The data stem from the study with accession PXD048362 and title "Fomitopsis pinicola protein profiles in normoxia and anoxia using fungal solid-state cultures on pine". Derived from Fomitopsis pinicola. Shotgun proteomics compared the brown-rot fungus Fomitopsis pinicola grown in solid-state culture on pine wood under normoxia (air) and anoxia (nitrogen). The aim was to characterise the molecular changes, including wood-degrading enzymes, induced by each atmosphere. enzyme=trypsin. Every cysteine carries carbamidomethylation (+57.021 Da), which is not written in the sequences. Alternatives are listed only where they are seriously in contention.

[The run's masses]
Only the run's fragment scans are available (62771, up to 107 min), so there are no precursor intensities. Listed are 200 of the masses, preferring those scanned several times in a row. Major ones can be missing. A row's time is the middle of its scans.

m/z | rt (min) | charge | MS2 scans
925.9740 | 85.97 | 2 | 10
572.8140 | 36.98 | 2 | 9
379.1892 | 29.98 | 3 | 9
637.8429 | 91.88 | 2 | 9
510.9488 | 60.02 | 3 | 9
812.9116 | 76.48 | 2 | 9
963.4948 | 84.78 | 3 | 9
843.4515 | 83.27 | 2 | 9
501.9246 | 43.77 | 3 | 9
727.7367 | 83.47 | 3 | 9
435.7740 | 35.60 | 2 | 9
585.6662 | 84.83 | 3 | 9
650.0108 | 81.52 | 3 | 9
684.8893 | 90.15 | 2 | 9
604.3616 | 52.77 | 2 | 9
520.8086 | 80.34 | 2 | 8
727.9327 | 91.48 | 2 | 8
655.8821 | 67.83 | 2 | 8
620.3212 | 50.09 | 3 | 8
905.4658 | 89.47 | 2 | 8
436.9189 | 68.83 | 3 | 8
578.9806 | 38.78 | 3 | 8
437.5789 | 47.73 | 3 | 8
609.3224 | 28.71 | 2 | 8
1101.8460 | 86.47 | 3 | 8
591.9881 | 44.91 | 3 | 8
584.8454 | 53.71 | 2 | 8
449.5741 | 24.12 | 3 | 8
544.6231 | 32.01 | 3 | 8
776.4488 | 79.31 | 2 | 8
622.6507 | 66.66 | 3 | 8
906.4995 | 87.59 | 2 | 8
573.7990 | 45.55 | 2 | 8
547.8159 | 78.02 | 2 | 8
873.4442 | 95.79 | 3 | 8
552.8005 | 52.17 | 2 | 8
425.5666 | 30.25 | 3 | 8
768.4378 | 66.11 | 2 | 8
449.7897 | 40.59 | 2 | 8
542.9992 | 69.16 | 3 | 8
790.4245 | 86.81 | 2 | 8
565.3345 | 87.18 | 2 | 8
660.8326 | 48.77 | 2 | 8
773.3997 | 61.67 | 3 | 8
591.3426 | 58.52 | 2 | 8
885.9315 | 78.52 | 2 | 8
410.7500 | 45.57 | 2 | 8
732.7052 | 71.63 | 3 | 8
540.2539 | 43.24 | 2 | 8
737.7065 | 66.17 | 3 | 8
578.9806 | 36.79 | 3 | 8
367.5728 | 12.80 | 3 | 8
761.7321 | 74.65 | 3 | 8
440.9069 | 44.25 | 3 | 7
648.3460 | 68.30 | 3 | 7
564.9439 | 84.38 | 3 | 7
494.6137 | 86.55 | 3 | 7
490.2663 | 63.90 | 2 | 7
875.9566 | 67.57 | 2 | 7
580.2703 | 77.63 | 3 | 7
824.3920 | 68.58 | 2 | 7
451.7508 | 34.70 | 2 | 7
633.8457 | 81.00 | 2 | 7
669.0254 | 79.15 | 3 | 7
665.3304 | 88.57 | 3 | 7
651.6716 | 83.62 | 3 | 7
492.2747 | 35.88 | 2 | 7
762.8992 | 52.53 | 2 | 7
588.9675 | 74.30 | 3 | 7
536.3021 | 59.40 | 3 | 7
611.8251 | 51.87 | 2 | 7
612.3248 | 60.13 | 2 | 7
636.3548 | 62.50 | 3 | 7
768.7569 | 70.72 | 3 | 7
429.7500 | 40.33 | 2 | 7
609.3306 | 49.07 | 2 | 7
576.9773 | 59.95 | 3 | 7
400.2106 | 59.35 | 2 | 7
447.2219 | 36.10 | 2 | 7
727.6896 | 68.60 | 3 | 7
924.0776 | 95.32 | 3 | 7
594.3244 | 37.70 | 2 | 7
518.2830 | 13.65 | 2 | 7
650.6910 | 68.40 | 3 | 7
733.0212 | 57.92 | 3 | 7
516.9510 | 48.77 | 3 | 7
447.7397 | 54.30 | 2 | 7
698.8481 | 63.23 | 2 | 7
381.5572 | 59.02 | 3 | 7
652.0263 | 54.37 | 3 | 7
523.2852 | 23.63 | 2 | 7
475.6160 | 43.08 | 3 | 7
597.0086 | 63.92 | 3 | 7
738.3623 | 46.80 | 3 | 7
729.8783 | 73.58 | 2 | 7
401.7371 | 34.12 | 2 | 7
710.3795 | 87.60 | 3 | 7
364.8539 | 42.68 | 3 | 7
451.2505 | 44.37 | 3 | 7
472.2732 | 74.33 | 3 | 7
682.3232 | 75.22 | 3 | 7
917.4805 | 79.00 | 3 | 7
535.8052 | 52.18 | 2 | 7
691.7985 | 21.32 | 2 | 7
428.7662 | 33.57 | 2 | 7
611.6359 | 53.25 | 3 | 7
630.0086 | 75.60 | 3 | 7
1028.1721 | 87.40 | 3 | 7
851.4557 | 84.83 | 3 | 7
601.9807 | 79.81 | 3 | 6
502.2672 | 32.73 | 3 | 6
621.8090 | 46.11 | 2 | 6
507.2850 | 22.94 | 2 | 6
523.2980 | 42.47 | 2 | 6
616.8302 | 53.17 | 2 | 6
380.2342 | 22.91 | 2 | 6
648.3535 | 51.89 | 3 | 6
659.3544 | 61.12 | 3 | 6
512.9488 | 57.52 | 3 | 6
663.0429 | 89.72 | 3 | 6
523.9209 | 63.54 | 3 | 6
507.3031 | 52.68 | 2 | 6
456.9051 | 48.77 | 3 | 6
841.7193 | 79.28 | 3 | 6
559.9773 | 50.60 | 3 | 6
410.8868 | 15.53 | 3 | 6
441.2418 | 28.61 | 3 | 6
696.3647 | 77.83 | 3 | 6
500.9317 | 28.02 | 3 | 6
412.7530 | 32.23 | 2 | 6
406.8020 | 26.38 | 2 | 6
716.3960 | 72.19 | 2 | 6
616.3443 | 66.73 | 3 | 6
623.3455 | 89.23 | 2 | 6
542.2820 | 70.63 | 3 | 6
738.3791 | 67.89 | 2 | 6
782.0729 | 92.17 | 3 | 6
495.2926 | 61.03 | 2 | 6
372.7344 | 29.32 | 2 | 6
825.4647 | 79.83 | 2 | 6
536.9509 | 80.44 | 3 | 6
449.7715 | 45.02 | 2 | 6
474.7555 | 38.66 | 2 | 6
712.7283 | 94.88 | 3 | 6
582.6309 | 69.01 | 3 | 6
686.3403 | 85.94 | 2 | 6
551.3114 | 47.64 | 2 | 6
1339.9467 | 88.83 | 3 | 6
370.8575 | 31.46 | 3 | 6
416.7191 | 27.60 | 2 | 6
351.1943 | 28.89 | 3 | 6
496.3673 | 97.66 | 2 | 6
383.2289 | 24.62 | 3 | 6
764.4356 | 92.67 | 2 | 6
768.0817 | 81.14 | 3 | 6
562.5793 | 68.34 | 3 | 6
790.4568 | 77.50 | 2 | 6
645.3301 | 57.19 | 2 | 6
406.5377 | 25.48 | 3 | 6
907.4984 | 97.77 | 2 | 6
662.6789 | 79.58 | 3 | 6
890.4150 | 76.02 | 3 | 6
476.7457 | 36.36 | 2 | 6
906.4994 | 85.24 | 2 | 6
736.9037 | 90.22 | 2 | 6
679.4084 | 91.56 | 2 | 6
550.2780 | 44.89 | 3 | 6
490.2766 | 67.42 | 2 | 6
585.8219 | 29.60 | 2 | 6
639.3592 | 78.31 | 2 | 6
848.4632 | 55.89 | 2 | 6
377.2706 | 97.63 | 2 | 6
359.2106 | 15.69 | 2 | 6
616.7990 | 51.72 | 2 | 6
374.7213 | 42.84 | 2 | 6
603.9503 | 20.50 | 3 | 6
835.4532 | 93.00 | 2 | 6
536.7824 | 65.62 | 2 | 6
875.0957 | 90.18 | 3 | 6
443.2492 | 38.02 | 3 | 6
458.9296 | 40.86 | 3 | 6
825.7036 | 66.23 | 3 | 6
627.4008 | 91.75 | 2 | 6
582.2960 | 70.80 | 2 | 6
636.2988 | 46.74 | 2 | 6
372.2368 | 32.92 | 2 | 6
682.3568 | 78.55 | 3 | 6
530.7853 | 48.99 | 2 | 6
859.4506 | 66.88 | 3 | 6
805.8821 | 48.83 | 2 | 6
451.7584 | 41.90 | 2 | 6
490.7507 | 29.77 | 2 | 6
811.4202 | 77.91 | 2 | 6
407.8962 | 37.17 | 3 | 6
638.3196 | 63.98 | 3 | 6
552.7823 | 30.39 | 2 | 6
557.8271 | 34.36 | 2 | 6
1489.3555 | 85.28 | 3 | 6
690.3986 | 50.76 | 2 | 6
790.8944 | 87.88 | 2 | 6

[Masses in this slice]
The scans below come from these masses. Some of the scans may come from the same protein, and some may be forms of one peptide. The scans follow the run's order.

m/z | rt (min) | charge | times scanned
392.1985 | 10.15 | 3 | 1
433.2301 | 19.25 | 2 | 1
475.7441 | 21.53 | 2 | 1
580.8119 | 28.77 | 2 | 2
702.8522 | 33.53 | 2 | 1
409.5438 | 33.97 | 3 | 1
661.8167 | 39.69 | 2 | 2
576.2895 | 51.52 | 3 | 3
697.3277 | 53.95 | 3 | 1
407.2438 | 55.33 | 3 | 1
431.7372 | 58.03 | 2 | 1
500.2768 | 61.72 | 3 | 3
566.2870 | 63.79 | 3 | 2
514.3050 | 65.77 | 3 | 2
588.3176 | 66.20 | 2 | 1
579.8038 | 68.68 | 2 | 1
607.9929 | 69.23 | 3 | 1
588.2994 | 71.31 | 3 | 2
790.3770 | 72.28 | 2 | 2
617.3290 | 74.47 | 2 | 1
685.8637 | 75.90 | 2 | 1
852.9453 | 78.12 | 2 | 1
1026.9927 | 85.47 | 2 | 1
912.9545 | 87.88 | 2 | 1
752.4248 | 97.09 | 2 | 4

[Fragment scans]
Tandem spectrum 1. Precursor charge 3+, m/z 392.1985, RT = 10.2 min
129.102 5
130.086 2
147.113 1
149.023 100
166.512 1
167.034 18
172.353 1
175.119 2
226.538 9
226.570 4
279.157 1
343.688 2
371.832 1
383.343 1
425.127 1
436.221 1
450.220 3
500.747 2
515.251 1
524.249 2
Assignments: 175.119 (y1+); 436.221 (b8++); 500.747 (b9++)
Best hit: KRLDDDAGER (prob. 35%); VDRLHDYEK (prob. 10%)
The evidence is split between these peptides.
Protein: C2H2-type domain-containing protein (FOMPIDRAFT_92121, S8FFV2, Fomitopsis schrenkii), if the peptide is right

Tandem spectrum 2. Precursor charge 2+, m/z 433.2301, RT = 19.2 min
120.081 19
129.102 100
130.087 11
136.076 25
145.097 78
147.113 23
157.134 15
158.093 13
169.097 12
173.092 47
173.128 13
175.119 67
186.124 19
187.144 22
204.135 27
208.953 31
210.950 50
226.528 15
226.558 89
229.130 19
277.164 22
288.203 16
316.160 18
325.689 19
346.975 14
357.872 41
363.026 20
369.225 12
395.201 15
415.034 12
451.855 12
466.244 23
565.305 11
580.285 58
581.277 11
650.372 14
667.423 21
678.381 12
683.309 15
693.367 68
Assignments: 136.076 (Imm-Y); 145.097 (a2+); 158.093 (y1-NH3+); 173.092 (b2+); 175.119 (y1+); 395.201 (y3+); 466.244 (y4+); 580.285 (y5+); 693.367 (y6+)
Best hit: TALNAGYR (prob. 99%)
Protein: Aldo/keto reductase (DAEQUDRAFT_669317, A0A165QKA8, Daedalea quercina)

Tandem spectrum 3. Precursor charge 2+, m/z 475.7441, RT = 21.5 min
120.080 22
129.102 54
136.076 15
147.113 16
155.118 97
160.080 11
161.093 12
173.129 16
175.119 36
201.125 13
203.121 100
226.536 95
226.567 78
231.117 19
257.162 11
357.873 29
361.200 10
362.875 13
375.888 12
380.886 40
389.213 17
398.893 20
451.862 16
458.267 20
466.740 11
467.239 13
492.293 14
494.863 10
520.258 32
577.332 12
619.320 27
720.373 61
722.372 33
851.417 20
Assignments: 129.102 (y1-H2O+); 147.113 (y1+); 203.121 (a2+); 231.117 (b2+); 257.162 (y2-H2O+); 389.213 (y3+); 466.740 (prec-H2O++); 467.239 (prec-NH3++); 520.258 (y4+); 619.320 (y5+); 720.373 (y6+); 851.417 (y7+)
Best hit: VMTVMNQK (prob. 99%)
Protein: Ribosomal protein L29 (FOMPIDRAFT_1154361, S8F1K9, Fomitopsis schrenkii)

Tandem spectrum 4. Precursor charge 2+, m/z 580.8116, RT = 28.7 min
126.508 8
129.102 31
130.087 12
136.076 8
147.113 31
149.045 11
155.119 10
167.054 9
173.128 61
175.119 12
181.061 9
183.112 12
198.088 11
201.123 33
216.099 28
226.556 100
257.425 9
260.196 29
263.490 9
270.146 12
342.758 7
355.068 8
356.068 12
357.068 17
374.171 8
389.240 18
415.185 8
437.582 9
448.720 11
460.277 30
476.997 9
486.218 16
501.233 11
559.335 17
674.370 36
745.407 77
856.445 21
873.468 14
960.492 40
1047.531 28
Assignments: 129.102 (y1-H2O+); 130.087 (y1-NH3+); 147.113 (y1+); 173.128 (a2+); 183.112 (b2-H2O+); 198.088 (int. SQ-H2O); 201.123 (b2+); 216.099 (int. SQ); 260.196 (y2+); 270.146 (b3-H2O+); 389.240 (y3+); 415.185 (int. DVAE); 460.277 (y4+); 674.370 (y6+); 745.407 (y7+); 856.445 (y8-NH3+); 873.468 (y8+); 960.492 (y9+); 1047.531 (y10+)
Best hit: LSSQADVAEIK (prob. 99%)
Protein: Polyketide synthase (FOMPIDRAFT_55309, S8DP68, Fomitopsis schrenkii)

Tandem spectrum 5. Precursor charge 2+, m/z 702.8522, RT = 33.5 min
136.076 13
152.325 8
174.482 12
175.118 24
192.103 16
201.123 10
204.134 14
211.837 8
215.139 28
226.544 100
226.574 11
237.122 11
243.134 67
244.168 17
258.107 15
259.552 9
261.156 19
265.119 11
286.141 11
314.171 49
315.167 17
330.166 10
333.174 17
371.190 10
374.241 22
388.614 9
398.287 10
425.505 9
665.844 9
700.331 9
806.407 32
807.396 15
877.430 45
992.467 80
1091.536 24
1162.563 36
Assignments: 175.118 (y1+); 215.139 (a2+); 243.134 (b2+); 258.107 (int. EQ); 286.141 (int. AVD); 314.171 (b3+); 806.407 (y7+); 877.430 (y8+); 992.467 (y9+); 1091.536 (y10+); 1162.563 (y11+)
Best hit: IEAVDASSVEQTR (prob. 99%)
Protein: Polyketide synthase (FOMPIDRAFT_55309, S8DP68, Fomitopsis schrenkii)

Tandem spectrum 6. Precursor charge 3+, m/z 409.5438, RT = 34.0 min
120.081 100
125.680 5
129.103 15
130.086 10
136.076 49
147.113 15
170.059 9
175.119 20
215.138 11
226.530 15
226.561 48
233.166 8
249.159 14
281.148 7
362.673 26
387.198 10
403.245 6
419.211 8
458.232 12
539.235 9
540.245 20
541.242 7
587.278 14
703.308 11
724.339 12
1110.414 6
Assignments: 120.081 (Imm-F); 175.119 (y1+); 233.166 (a2+); 362.673 (y6++); 387.198 (y3+); 419.211 (y7++); 458.232 (y4+); 587.278 (y5+); 724.339 (y6+)
Best hit: FLELHEAPDR (prob. 99%)
Protein: Cytochrome P450 (FOMPIDRAFT_48950, S8DRY1, Fomitopsis schrenkii)

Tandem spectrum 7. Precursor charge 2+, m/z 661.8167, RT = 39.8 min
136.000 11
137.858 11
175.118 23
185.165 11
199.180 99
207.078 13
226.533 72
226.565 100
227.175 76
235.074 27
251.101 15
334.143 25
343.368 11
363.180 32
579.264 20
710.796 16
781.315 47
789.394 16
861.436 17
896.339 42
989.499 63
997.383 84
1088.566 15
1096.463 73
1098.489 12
Assignments: 175.118 (y1+); 199.180 (a2+); 227.175 (b2+); 363.180 (y3+); 579.264 (y5+); 781.315 (y7+); 896.339 (y8+); 997.383 (y9+); 1096.463 (y10+)
Best hit: ILVTDSDTDMGR (prob. 99%)
Protein: Polyketide synthase (FOMPIDRAFT_55309, S8DP68, Fomitopsis schrenkii)

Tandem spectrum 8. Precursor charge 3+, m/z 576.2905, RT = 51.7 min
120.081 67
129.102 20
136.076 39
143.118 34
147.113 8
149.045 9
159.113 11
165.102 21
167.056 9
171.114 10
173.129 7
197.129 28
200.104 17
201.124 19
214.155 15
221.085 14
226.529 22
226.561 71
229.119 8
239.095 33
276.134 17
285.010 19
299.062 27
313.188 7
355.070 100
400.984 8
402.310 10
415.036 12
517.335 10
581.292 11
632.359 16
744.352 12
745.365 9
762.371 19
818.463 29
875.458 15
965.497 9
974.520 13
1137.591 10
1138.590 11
Assignments: 129.102 (y1-H2O+); 136.076 (Imm-Y); 147.113 (y1+); 214.155 (a2+); 402.310 (y3+); 517.335 (y4+); 581.292 (b5-H2O+); 632.359 (y5+); 744.352 (b6-H2O+); 762.371 (b6+); 818.463 (y7+); 965.497 (y8+)
Best hit: QIDLEYM[Oxidation]SVDDLK[Methyl]K (prob. 35%); QIDLEYM[Oxidation]SVDD[Methyl]LKK (prob. 5%)
Same sequence; the site is what is uncertain.
Protein: Ribosomal protein (FOMPIDRAFT_1023591, S8EC97, Fomitopsis schrenkii), if the peptide is right

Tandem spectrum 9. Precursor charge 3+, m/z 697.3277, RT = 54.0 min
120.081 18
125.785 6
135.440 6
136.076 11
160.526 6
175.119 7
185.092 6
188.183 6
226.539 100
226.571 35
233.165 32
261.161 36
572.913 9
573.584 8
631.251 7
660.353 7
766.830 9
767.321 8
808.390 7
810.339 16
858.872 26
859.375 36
Assignments: 120.081 (Imm-F); 175.119 (y1+); 233.165 (a2+); 261.161 (b2+); 766.830 (y14++); 810.339 (y15++); 858.872 (y16++); 859.375 (y16++ isotope)
Best hit: LFLPSSTDDAEHDEALSSR (prob. 90%)
Protein: VPS9 domain-containing protein (FOMPIDRAFT_1035677, S8EDJ8, Fomitopsis schrenkii)

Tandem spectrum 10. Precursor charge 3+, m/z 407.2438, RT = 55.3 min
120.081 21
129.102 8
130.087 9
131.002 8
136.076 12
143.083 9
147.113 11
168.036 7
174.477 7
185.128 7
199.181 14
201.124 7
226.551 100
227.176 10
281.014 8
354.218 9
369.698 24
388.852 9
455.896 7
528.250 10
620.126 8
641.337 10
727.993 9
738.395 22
Assignments: 143.083 (b2+); 369.698 (y6++); 528.250 (y4+); 641.337 (y5+); 738.395 (y6+)
Best hit: AALLLPLDTHR (prob. 90%)
Protein: VPS9 domain-containing protein (FOMPIDRAFT_1035677, S8EDJ8, Fomitopsis schrenkii)

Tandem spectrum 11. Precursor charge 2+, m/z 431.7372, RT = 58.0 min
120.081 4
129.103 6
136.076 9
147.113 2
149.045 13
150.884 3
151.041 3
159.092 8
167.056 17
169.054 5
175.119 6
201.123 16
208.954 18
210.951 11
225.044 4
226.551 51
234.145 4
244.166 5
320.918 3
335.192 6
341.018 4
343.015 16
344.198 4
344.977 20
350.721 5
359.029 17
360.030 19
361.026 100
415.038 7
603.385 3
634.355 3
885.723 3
Assignments: 129.103 (y1-H2O+); 147.113 (y1+); 159.092 (Imm-W); 201.123 (a2+); 234.145 (y2+); 335.192 (y3+); 634.355 (y5+)
Best hit: DLWLTSK (prob. 50%); DIWLTSK (prob. 15%)
Leucine and isoleucine cannot be told apart here.
Protein: Aldo/keto reductase (DAEQUDRAFT_669317, A0A165QKA8, Daedalea quercina), if the peptide is right

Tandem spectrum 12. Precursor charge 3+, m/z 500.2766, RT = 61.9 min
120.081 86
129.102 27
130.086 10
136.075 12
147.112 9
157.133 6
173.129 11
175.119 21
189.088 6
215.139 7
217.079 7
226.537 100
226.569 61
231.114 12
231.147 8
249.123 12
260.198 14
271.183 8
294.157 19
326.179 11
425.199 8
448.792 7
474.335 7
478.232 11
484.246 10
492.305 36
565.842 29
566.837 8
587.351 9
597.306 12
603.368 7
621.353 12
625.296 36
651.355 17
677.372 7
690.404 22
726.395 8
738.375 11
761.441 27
Assignments: 120.081 (Imm-F); 129.102 (y1-H2O+); 130.086 (y1-NH3+); 136.075 (Imm-Y); 147.112 (y1+); 260.198 (y2+); 474.335 (y4+); 478.232 (b4+); 597.306 (a5+); 603.368 (y5+); 625.296 (b5+); 690.404 (y6+); 738.375 (b6+); 761.441 (y7+)
Best hit: KYDAFLASETLIK (prob. 99%)
Protein: Ribosomal protein (FOMPIDRAFT_1023591, S8EC97, Fomitopsis schrenkii)

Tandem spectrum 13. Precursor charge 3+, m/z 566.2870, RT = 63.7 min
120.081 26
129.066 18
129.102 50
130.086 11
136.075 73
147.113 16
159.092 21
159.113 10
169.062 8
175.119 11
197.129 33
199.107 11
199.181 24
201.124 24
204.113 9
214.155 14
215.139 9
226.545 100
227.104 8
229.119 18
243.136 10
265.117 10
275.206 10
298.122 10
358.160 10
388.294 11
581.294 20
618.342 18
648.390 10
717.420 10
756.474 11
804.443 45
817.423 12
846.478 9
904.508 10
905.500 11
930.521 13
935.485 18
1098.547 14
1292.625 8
Assignments: 129.102 (y1-H2O+); 130.086 (y1-NH3+); 136.075 (Imm-Y); 147.113 (y1+); 214.155 (a2+); 275.206 (y2+); 358.160 (int. DLE); 388.294 (y3+); 581.294 (b5-H2O+); 618.342 (y5+); 717.420 (y6+); 804.443 (y7+); 935.485 (y8+); 1098.547 (y9+)
Best hit: QIDLEYMSVDDLKK (prob. 99%)
Protein: Ribosomal protein (FOMPIDRAFT_1023591, S8EC97, Fomitopsis schrenkii)

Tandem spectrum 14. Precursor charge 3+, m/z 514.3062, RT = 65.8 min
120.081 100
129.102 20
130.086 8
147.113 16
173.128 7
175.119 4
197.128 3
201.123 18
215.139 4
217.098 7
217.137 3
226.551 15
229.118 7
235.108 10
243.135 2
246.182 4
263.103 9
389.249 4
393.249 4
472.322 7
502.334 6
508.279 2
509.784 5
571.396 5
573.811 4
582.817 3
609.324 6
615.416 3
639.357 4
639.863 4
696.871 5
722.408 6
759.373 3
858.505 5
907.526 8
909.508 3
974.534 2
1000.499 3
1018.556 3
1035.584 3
Assignments: 175.119 (y1+); 389.249 (y3+); 502.334 (y4+); 615.416 (y5+); 858.505 (y7+)
Best hit: QLAELKNELLTLR (prob. 90%)
Protein: Ribosomal protein L29 (FOMPIDRAFT_1154361, S8F1K9, Fomitopsis schrenkii)
Probable second peptide in the scan: FDLEQGKITDFVK (3+), giving 147.113 (y1+); 246.182 (y2+); 263.103 (b2+); 393.249 (y3+); 508.279 (y4+); 609.324 (y5+); 722.408 (y6+); 907.526 (y8+); 1035.584 (y9+)

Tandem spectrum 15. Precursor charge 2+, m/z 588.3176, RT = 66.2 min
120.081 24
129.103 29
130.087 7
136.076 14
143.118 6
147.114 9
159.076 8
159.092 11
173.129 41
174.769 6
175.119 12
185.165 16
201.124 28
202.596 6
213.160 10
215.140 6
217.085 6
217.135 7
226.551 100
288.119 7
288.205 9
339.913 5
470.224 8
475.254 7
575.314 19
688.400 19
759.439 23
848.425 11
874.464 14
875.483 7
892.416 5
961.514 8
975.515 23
Assignments: 173.129 (a2+); 175.119 (y1+); 201.124 (b2+); 288.119 (int. TDA); 288.205 (y2+); 470.224 (b5-H2O+); 575.314 (y5+); 688.400 (y6+); 759.439 (y7+); 874.464 (y8+); 975.515 (y9+)
Best hit: SLTDAITGELR (prob. 99%)
Protein: VPS9 domain-containing protein (FOMPIDRAFT_1035677, S8EDJ8, Fomitopsis schrenkii)

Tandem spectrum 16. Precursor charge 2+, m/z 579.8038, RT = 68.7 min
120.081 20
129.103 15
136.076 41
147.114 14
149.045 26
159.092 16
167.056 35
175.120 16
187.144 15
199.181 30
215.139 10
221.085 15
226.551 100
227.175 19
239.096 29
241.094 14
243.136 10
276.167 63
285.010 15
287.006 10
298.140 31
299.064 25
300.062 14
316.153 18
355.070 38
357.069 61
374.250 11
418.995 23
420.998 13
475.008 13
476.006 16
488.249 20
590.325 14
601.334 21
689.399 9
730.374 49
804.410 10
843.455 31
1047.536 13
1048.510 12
Assignments: 175.120 (y1+); 276.167 (y2+); 298.140 (b3-H2O+); 316.153 (b3+); 488.249 (y4+); 601.334 (y5+); 730.374 (y6+); 843.455 (y7+)
Best hit: DSLLELPDTR (prob. 99%)
Protein: Polyketide synthase (FOMPIDRAFT_55309, S8DP68, Fomitopsis schrenkii)

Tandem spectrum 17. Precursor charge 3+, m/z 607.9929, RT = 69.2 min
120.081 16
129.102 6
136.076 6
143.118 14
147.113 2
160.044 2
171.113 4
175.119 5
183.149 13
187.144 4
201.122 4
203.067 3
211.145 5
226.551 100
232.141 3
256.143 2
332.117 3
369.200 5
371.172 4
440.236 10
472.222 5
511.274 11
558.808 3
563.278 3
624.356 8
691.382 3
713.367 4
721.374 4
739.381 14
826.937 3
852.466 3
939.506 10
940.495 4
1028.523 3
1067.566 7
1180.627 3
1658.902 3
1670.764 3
Assignments: 143.118 (a2+); 171.113 (b2+); 175.119 (y1+); 232.141 (y2+); 256.143 (y5++); 369.200 (y3+); 371.172 (int. PLC); 440.236 (y4+); 472.222 (int. PLCT); 511.274 (y5+); 624.356 (y6+); 713.367 (int. PLCTIQ); 721.374 (y13++); 739.381 (y7+); 852.466 (y8+); 939.506 (y9+); 1067.566 (y10+); 1180.627 (y11+)
Best hit: GLPLCTIQSIDLAAHGR (prob. 99%)
Protein: Polyketide synthase (FOMPIDRAFT_55309, S8DP68, Fomitopsis schrenkii)

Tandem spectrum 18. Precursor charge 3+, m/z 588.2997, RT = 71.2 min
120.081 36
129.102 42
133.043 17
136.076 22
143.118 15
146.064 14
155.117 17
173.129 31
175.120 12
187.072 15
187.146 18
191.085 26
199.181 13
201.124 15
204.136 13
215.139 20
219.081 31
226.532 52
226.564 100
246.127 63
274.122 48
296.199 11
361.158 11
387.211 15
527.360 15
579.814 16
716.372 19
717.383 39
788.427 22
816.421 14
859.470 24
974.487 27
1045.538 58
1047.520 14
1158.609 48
Assignments: 129.102 (y1-H2O+); 133.043 (Imm-C(cam)); 191.085 (a2+); 201.124 (y2-NH3+); 219.081 (b2+); 361.158 (int. SIC); 579.814 (y11++); 716.372 (y13++); 717.383 (y6+); 788.427 (y7+); 816.421 (y15++); 859.470 (y8+); 974.487 (y9+); 1045.538 (y10+); 1158.609 (y11+)
Best hit: MSICILADAADIDRAK (prob. 99%)
Protein: Ribosomal protein (FOMPIDRAFT_1023591, S8EC97, Fomitopsis schrenkii)

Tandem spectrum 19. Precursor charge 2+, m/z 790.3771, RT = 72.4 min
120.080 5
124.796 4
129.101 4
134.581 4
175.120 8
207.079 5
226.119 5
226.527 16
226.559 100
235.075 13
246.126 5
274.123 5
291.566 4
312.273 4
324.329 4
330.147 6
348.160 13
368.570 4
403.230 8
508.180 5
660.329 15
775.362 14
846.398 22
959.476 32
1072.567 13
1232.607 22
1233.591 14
Assignments: 175.120 (y1+); 207.079 (a2+); 235.075 (b2+); 246.126 (int. IC-CO); 274.123 (int. IC); 330.147 (b3-H2O+); 348.160 (b3+); 403.230 (y3+); 660.329 (y6+); 775.362 (y7+); 846.398 (y8+); 959.476 (y9+); 1072.567 (y10+); 1232.607 (y11+)
Best hit: M[Oxidation]SICILADAADIDR (prob. 99%)
Protein: Ribosomal protein (FOMPIDRAFT_1023591, S8EC97, Fomitopsis schrenkii)

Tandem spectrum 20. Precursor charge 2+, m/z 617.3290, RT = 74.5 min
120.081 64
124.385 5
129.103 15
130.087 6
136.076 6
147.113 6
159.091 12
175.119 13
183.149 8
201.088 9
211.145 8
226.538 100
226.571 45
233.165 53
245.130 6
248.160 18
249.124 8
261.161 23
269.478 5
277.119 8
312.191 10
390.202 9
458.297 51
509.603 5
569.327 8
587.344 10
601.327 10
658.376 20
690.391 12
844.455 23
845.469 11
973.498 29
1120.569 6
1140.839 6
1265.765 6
Assignments: 120.081 (Imm-F); 129.103 (y1-H2O+); 130.087 (y1-NH3+); 147.113 (y1+); 159.091 (Imm-W); 183.149 (int. PI-CO); 201.088 (int. AE); 211.145 (int. PI); 233.165 (a2+); 248.160 (y2+); 249.124 (int. FE-CO); 261.161 (b2+); 277.119 (int. FE); 312.191 (int. PIT); 390.202 (b3+); 458.297 (y4+); 569.327 (y5-H2O+); 587.344 (y5+); 658.376 (y6+); 844.455 (y7+); 973.498 (y8+); 1120.569 (y9+)
Best hit: LFEWAEPITK (prob. 99%)
Protein: Polyketide synthase (FOMPIDRAFT_55309, S8DP68, Fomitopsis schrenkii)

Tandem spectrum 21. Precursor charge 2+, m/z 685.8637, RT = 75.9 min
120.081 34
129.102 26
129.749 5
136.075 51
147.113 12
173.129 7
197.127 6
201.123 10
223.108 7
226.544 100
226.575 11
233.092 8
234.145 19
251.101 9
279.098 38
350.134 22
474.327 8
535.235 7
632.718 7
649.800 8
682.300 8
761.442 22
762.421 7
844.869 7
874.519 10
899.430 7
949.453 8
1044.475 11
Relative to scan 12, this peptide measures about 128.10 Da lighter. Shared peaks include that scan's y1+, y4+ and y7+. Moved by the same mass: scan 12's b4+ to 350.134 (b3+ here).
Assignments: 120.081 (Imm-F); 129.102 (y1-H2O+); 136.075 (Imm-Y); 147.113 (y1+); 251.101 (a2+); 279.098 (b2+); 350.134 (b3+); 474.327 (y4+); 761.442 (y7+); 874.519 (y8+)
Best hit: YDAFLASETLIK (prob. 99%)
Protein: Ribosomal protein (FOMPIDRAFT_1023591, S8EC97, Fomitopsis schrenkii)

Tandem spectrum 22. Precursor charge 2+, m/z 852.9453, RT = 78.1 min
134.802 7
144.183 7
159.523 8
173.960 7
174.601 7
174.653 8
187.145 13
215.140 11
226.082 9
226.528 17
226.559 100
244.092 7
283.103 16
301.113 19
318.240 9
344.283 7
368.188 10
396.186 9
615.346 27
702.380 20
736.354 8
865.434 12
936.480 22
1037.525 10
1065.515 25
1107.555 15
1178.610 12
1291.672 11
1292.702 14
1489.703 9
Assignments: 226.082 (b2-H2O+); 244.092 (b2+); 283.103 (b3-H2O+); 301.113 (b3+); 396.186 (b4-H2O+); 615.346 (y6+); 702.380 (y7+); 865.434 (y8+); 936.480 (y9+); 1065.515 (y10+); 1178.610 (y11+); 1291.672 (y12+)
Best hit: ENGLLLEAYSPLGSNK (prob. 99%)
Protein: Aldo/keto reductase (DAEQUDRAFT_669317, A0A165QKA8, Daedalea quercina)

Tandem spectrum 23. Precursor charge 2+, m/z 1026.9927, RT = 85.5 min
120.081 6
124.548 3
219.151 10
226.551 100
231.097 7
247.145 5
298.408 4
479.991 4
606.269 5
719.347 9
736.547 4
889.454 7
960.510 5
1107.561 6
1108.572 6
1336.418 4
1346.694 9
Assignments: 120.081 (Imm-F); 231.097 (b2+); 719.347 (b7+)
Best hit: TEFAVNGTLNSNANNMTVR (prob. 40%)
Protein: DUF1793-domain-containing protein (FOMPIDRAFT_1054403, S8DVN5, Fomitopsis schrenkii), if the peptide is right

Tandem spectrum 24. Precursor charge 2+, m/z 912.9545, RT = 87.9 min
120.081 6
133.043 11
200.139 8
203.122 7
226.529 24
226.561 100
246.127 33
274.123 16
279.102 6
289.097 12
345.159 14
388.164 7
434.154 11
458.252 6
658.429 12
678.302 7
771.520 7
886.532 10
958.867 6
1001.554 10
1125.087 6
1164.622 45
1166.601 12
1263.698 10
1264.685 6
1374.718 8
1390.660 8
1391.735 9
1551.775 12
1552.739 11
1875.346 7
Assignments: 133.043 (a1+); 246.127 (a2+); 274.123 (b2+); 289.097 (int. CQ); 388.164 (int. CQV); 434.154 (b3+); 658.429 (y6+); 771.520 (y7+); 886.532 (y8+); 1001.554 (y9+); 1164.622 (y10+); 1263.698 (y11+); 1374.718 (y12-NH3+); 1391.735 (y12+); 1551.775 (y13+)
Best hit: CICQVYDN[Deamidated]LGLTVLR (prob. 98%)
Protein: Polyketide synthase (FOMPIDRAFT_55309, S8DP68, Fomitopsis schrenkii)

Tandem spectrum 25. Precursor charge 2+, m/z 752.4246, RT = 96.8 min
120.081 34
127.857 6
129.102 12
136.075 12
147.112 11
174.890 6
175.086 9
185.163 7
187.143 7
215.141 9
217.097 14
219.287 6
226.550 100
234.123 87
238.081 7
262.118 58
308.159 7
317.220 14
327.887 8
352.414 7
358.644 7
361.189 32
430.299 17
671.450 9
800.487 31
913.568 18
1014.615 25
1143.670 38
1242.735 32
Assignments: 120.081 (Imm-F); 129.102 (y1-H2O+); 147.112 (y1+); 187.143 (int. TI-CO); 215.141 (int. TI); 234.123 (a2+); 262.118 (b2+); 317.220 (y3+); 361.189 (b3+); 430.299 (y4+); 671.450 (y6+); 800.487 (y7+); 913.568 (y8+); 1014.615 (y9+); 1143.670 (y10+); 1242.735 (y11+)
Best hit: NFVETIELQIGLK (prob. 99%)
Protein: Ribosomal protein (FOMPIDRAFT_1023591, S8EC97, Fomitopsis schrenkii)

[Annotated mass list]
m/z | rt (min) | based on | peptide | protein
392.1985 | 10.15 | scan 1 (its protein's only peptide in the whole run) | KRLDDDAGER (only a guess) | C2H2-type domain-containing protein (S8FFV2), if the peptide is right (rests on one peptide)
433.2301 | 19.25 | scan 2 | TALNAGYR | Aldo/keto reductase (A0A165QKA8)
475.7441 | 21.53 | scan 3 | VMTVMNQK | Ribosomal protein L29 (S8F1K9)
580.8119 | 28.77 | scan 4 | LSSQADVAEIK | Polyketide synthase (S8DP68)
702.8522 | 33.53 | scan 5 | IEAVDASSVEQTR | Polyketide synthase (S8DP68)
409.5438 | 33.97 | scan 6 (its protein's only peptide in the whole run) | FLELHEAPDR | Cytochrome P450 (S8DRY1) (rests on one peptide)
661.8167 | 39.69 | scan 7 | ILVTDSDTDMGR | Polyketide synthase (S8DP68)
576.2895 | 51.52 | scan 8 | QIDLEYM[Oxidation]SVDDLK[Methyl]K (only a guess) | Ribosomal protein (S8EC97), if the peptide is right
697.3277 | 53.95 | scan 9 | LFLPSSTDDAEHDEALSSR | VPS9 domain-containing protein (S8EDJ8)
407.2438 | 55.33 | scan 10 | AALLLPLDTHR | VPS9 domain-containing protein (S8EDJ8)
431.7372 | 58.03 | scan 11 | DLWLTSK (only a guess) | Aldo/keto reductase (A0A165QKA8), if the peptide is right
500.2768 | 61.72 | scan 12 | KYDAFLASETLIK | Ribosomal protein (S8EC97)
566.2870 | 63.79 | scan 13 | QIDLEYMSVDDLKK | Ribosomal protein (S8EC97)
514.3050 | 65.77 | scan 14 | QLAELKNELLTLR | Ribosomal protein L29 (S8F1K9)
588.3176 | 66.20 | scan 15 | SLTDAITGELR | VPS9 domain-containing protein (S8EDJ8)
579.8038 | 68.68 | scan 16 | DSLLELPDTR | Polyketide synthase (S8DP68)
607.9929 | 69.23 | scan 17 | GLPLCTIQSIDLAAHGR | Polyketide synthase (S8DP68)
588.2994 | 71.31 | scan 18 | MSICILADAADIDRAK | Ribosomal protein (S8EC97)
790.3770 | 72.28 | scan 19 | M[Oxidation]SICILADAADIDR | Ribosomal protein (S8EC97)
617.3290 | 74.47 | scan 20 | LFEWAEPITK | Polyketide synthase (S8DP68)
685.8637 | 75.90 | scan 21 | YDAFLASETLIK | Ribosomal protein (S8EC97)
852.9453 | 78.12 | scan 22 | ENGLLLEAYSPLGSNK | Aldo/keto reductase (A0A165QKA8)
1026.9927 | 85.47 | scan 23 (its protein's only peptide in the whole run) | TEFAVNGTLNSNANNMTVR (only a guess) | DUF1793-domain-containing protein (S8DVN5), if the peptide is right (rests on one peptide)
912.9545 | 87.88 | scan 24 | CICQVYDN[Deamidated]LGLTVLR | Polyketide synthase (S8DP68)
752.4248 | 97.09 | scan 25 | NFVETIELQIGLK | Ribosomal protein (S8EC97)

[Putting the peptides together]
- Scans 2 and 22: 2 peptides of Aldo/keto reductase (DAEQUDRAFT_669317, A0A165QKA8, Daedalea quercina). These scans cover residues 53-60 and 209-224 of its 319 residues. Scan 11 may belong here too.
- Scans 3 and 14: 2 peptides of Ribosomal protein L29 (FOMPIDRAFT_1154361, S8F1K9, Fomitopsis schrenkii). These scans cover residues 21-33 and 58-65 of its 125 residues.
- Scans 4, 5, 7, 16, 17, 20 and 24: 7 peptides of Polyketide synthase (FOMPIDRAFT_55309, S8DP68, Fomitopsis schrenkii). These scans cover residues 1125-1141, 1359-1368, 1403-1440, 1476-1485 and 1609-1621 of its 1896 residues.
- Scans 9, 10 and 15: 3 peptides of VPS9 domain-containing protein (FOMPIDRAFT_1035677, S8EDJ8, Fomitopsis schrenkii). These scans cover residues 146-156, 381-391 and 570-588 of its 1160 residues.
- Scans 12, 13, 18, 19, 21 and 25: 6 peptides of Ribosomal protein (FOMPIDRAFT_1023591, S8EC97, Fomitopsis schrenkii). These scans cover residues 28-40, 64-93 and 107-119 of its 218 residues. Scan 8 may belong here too.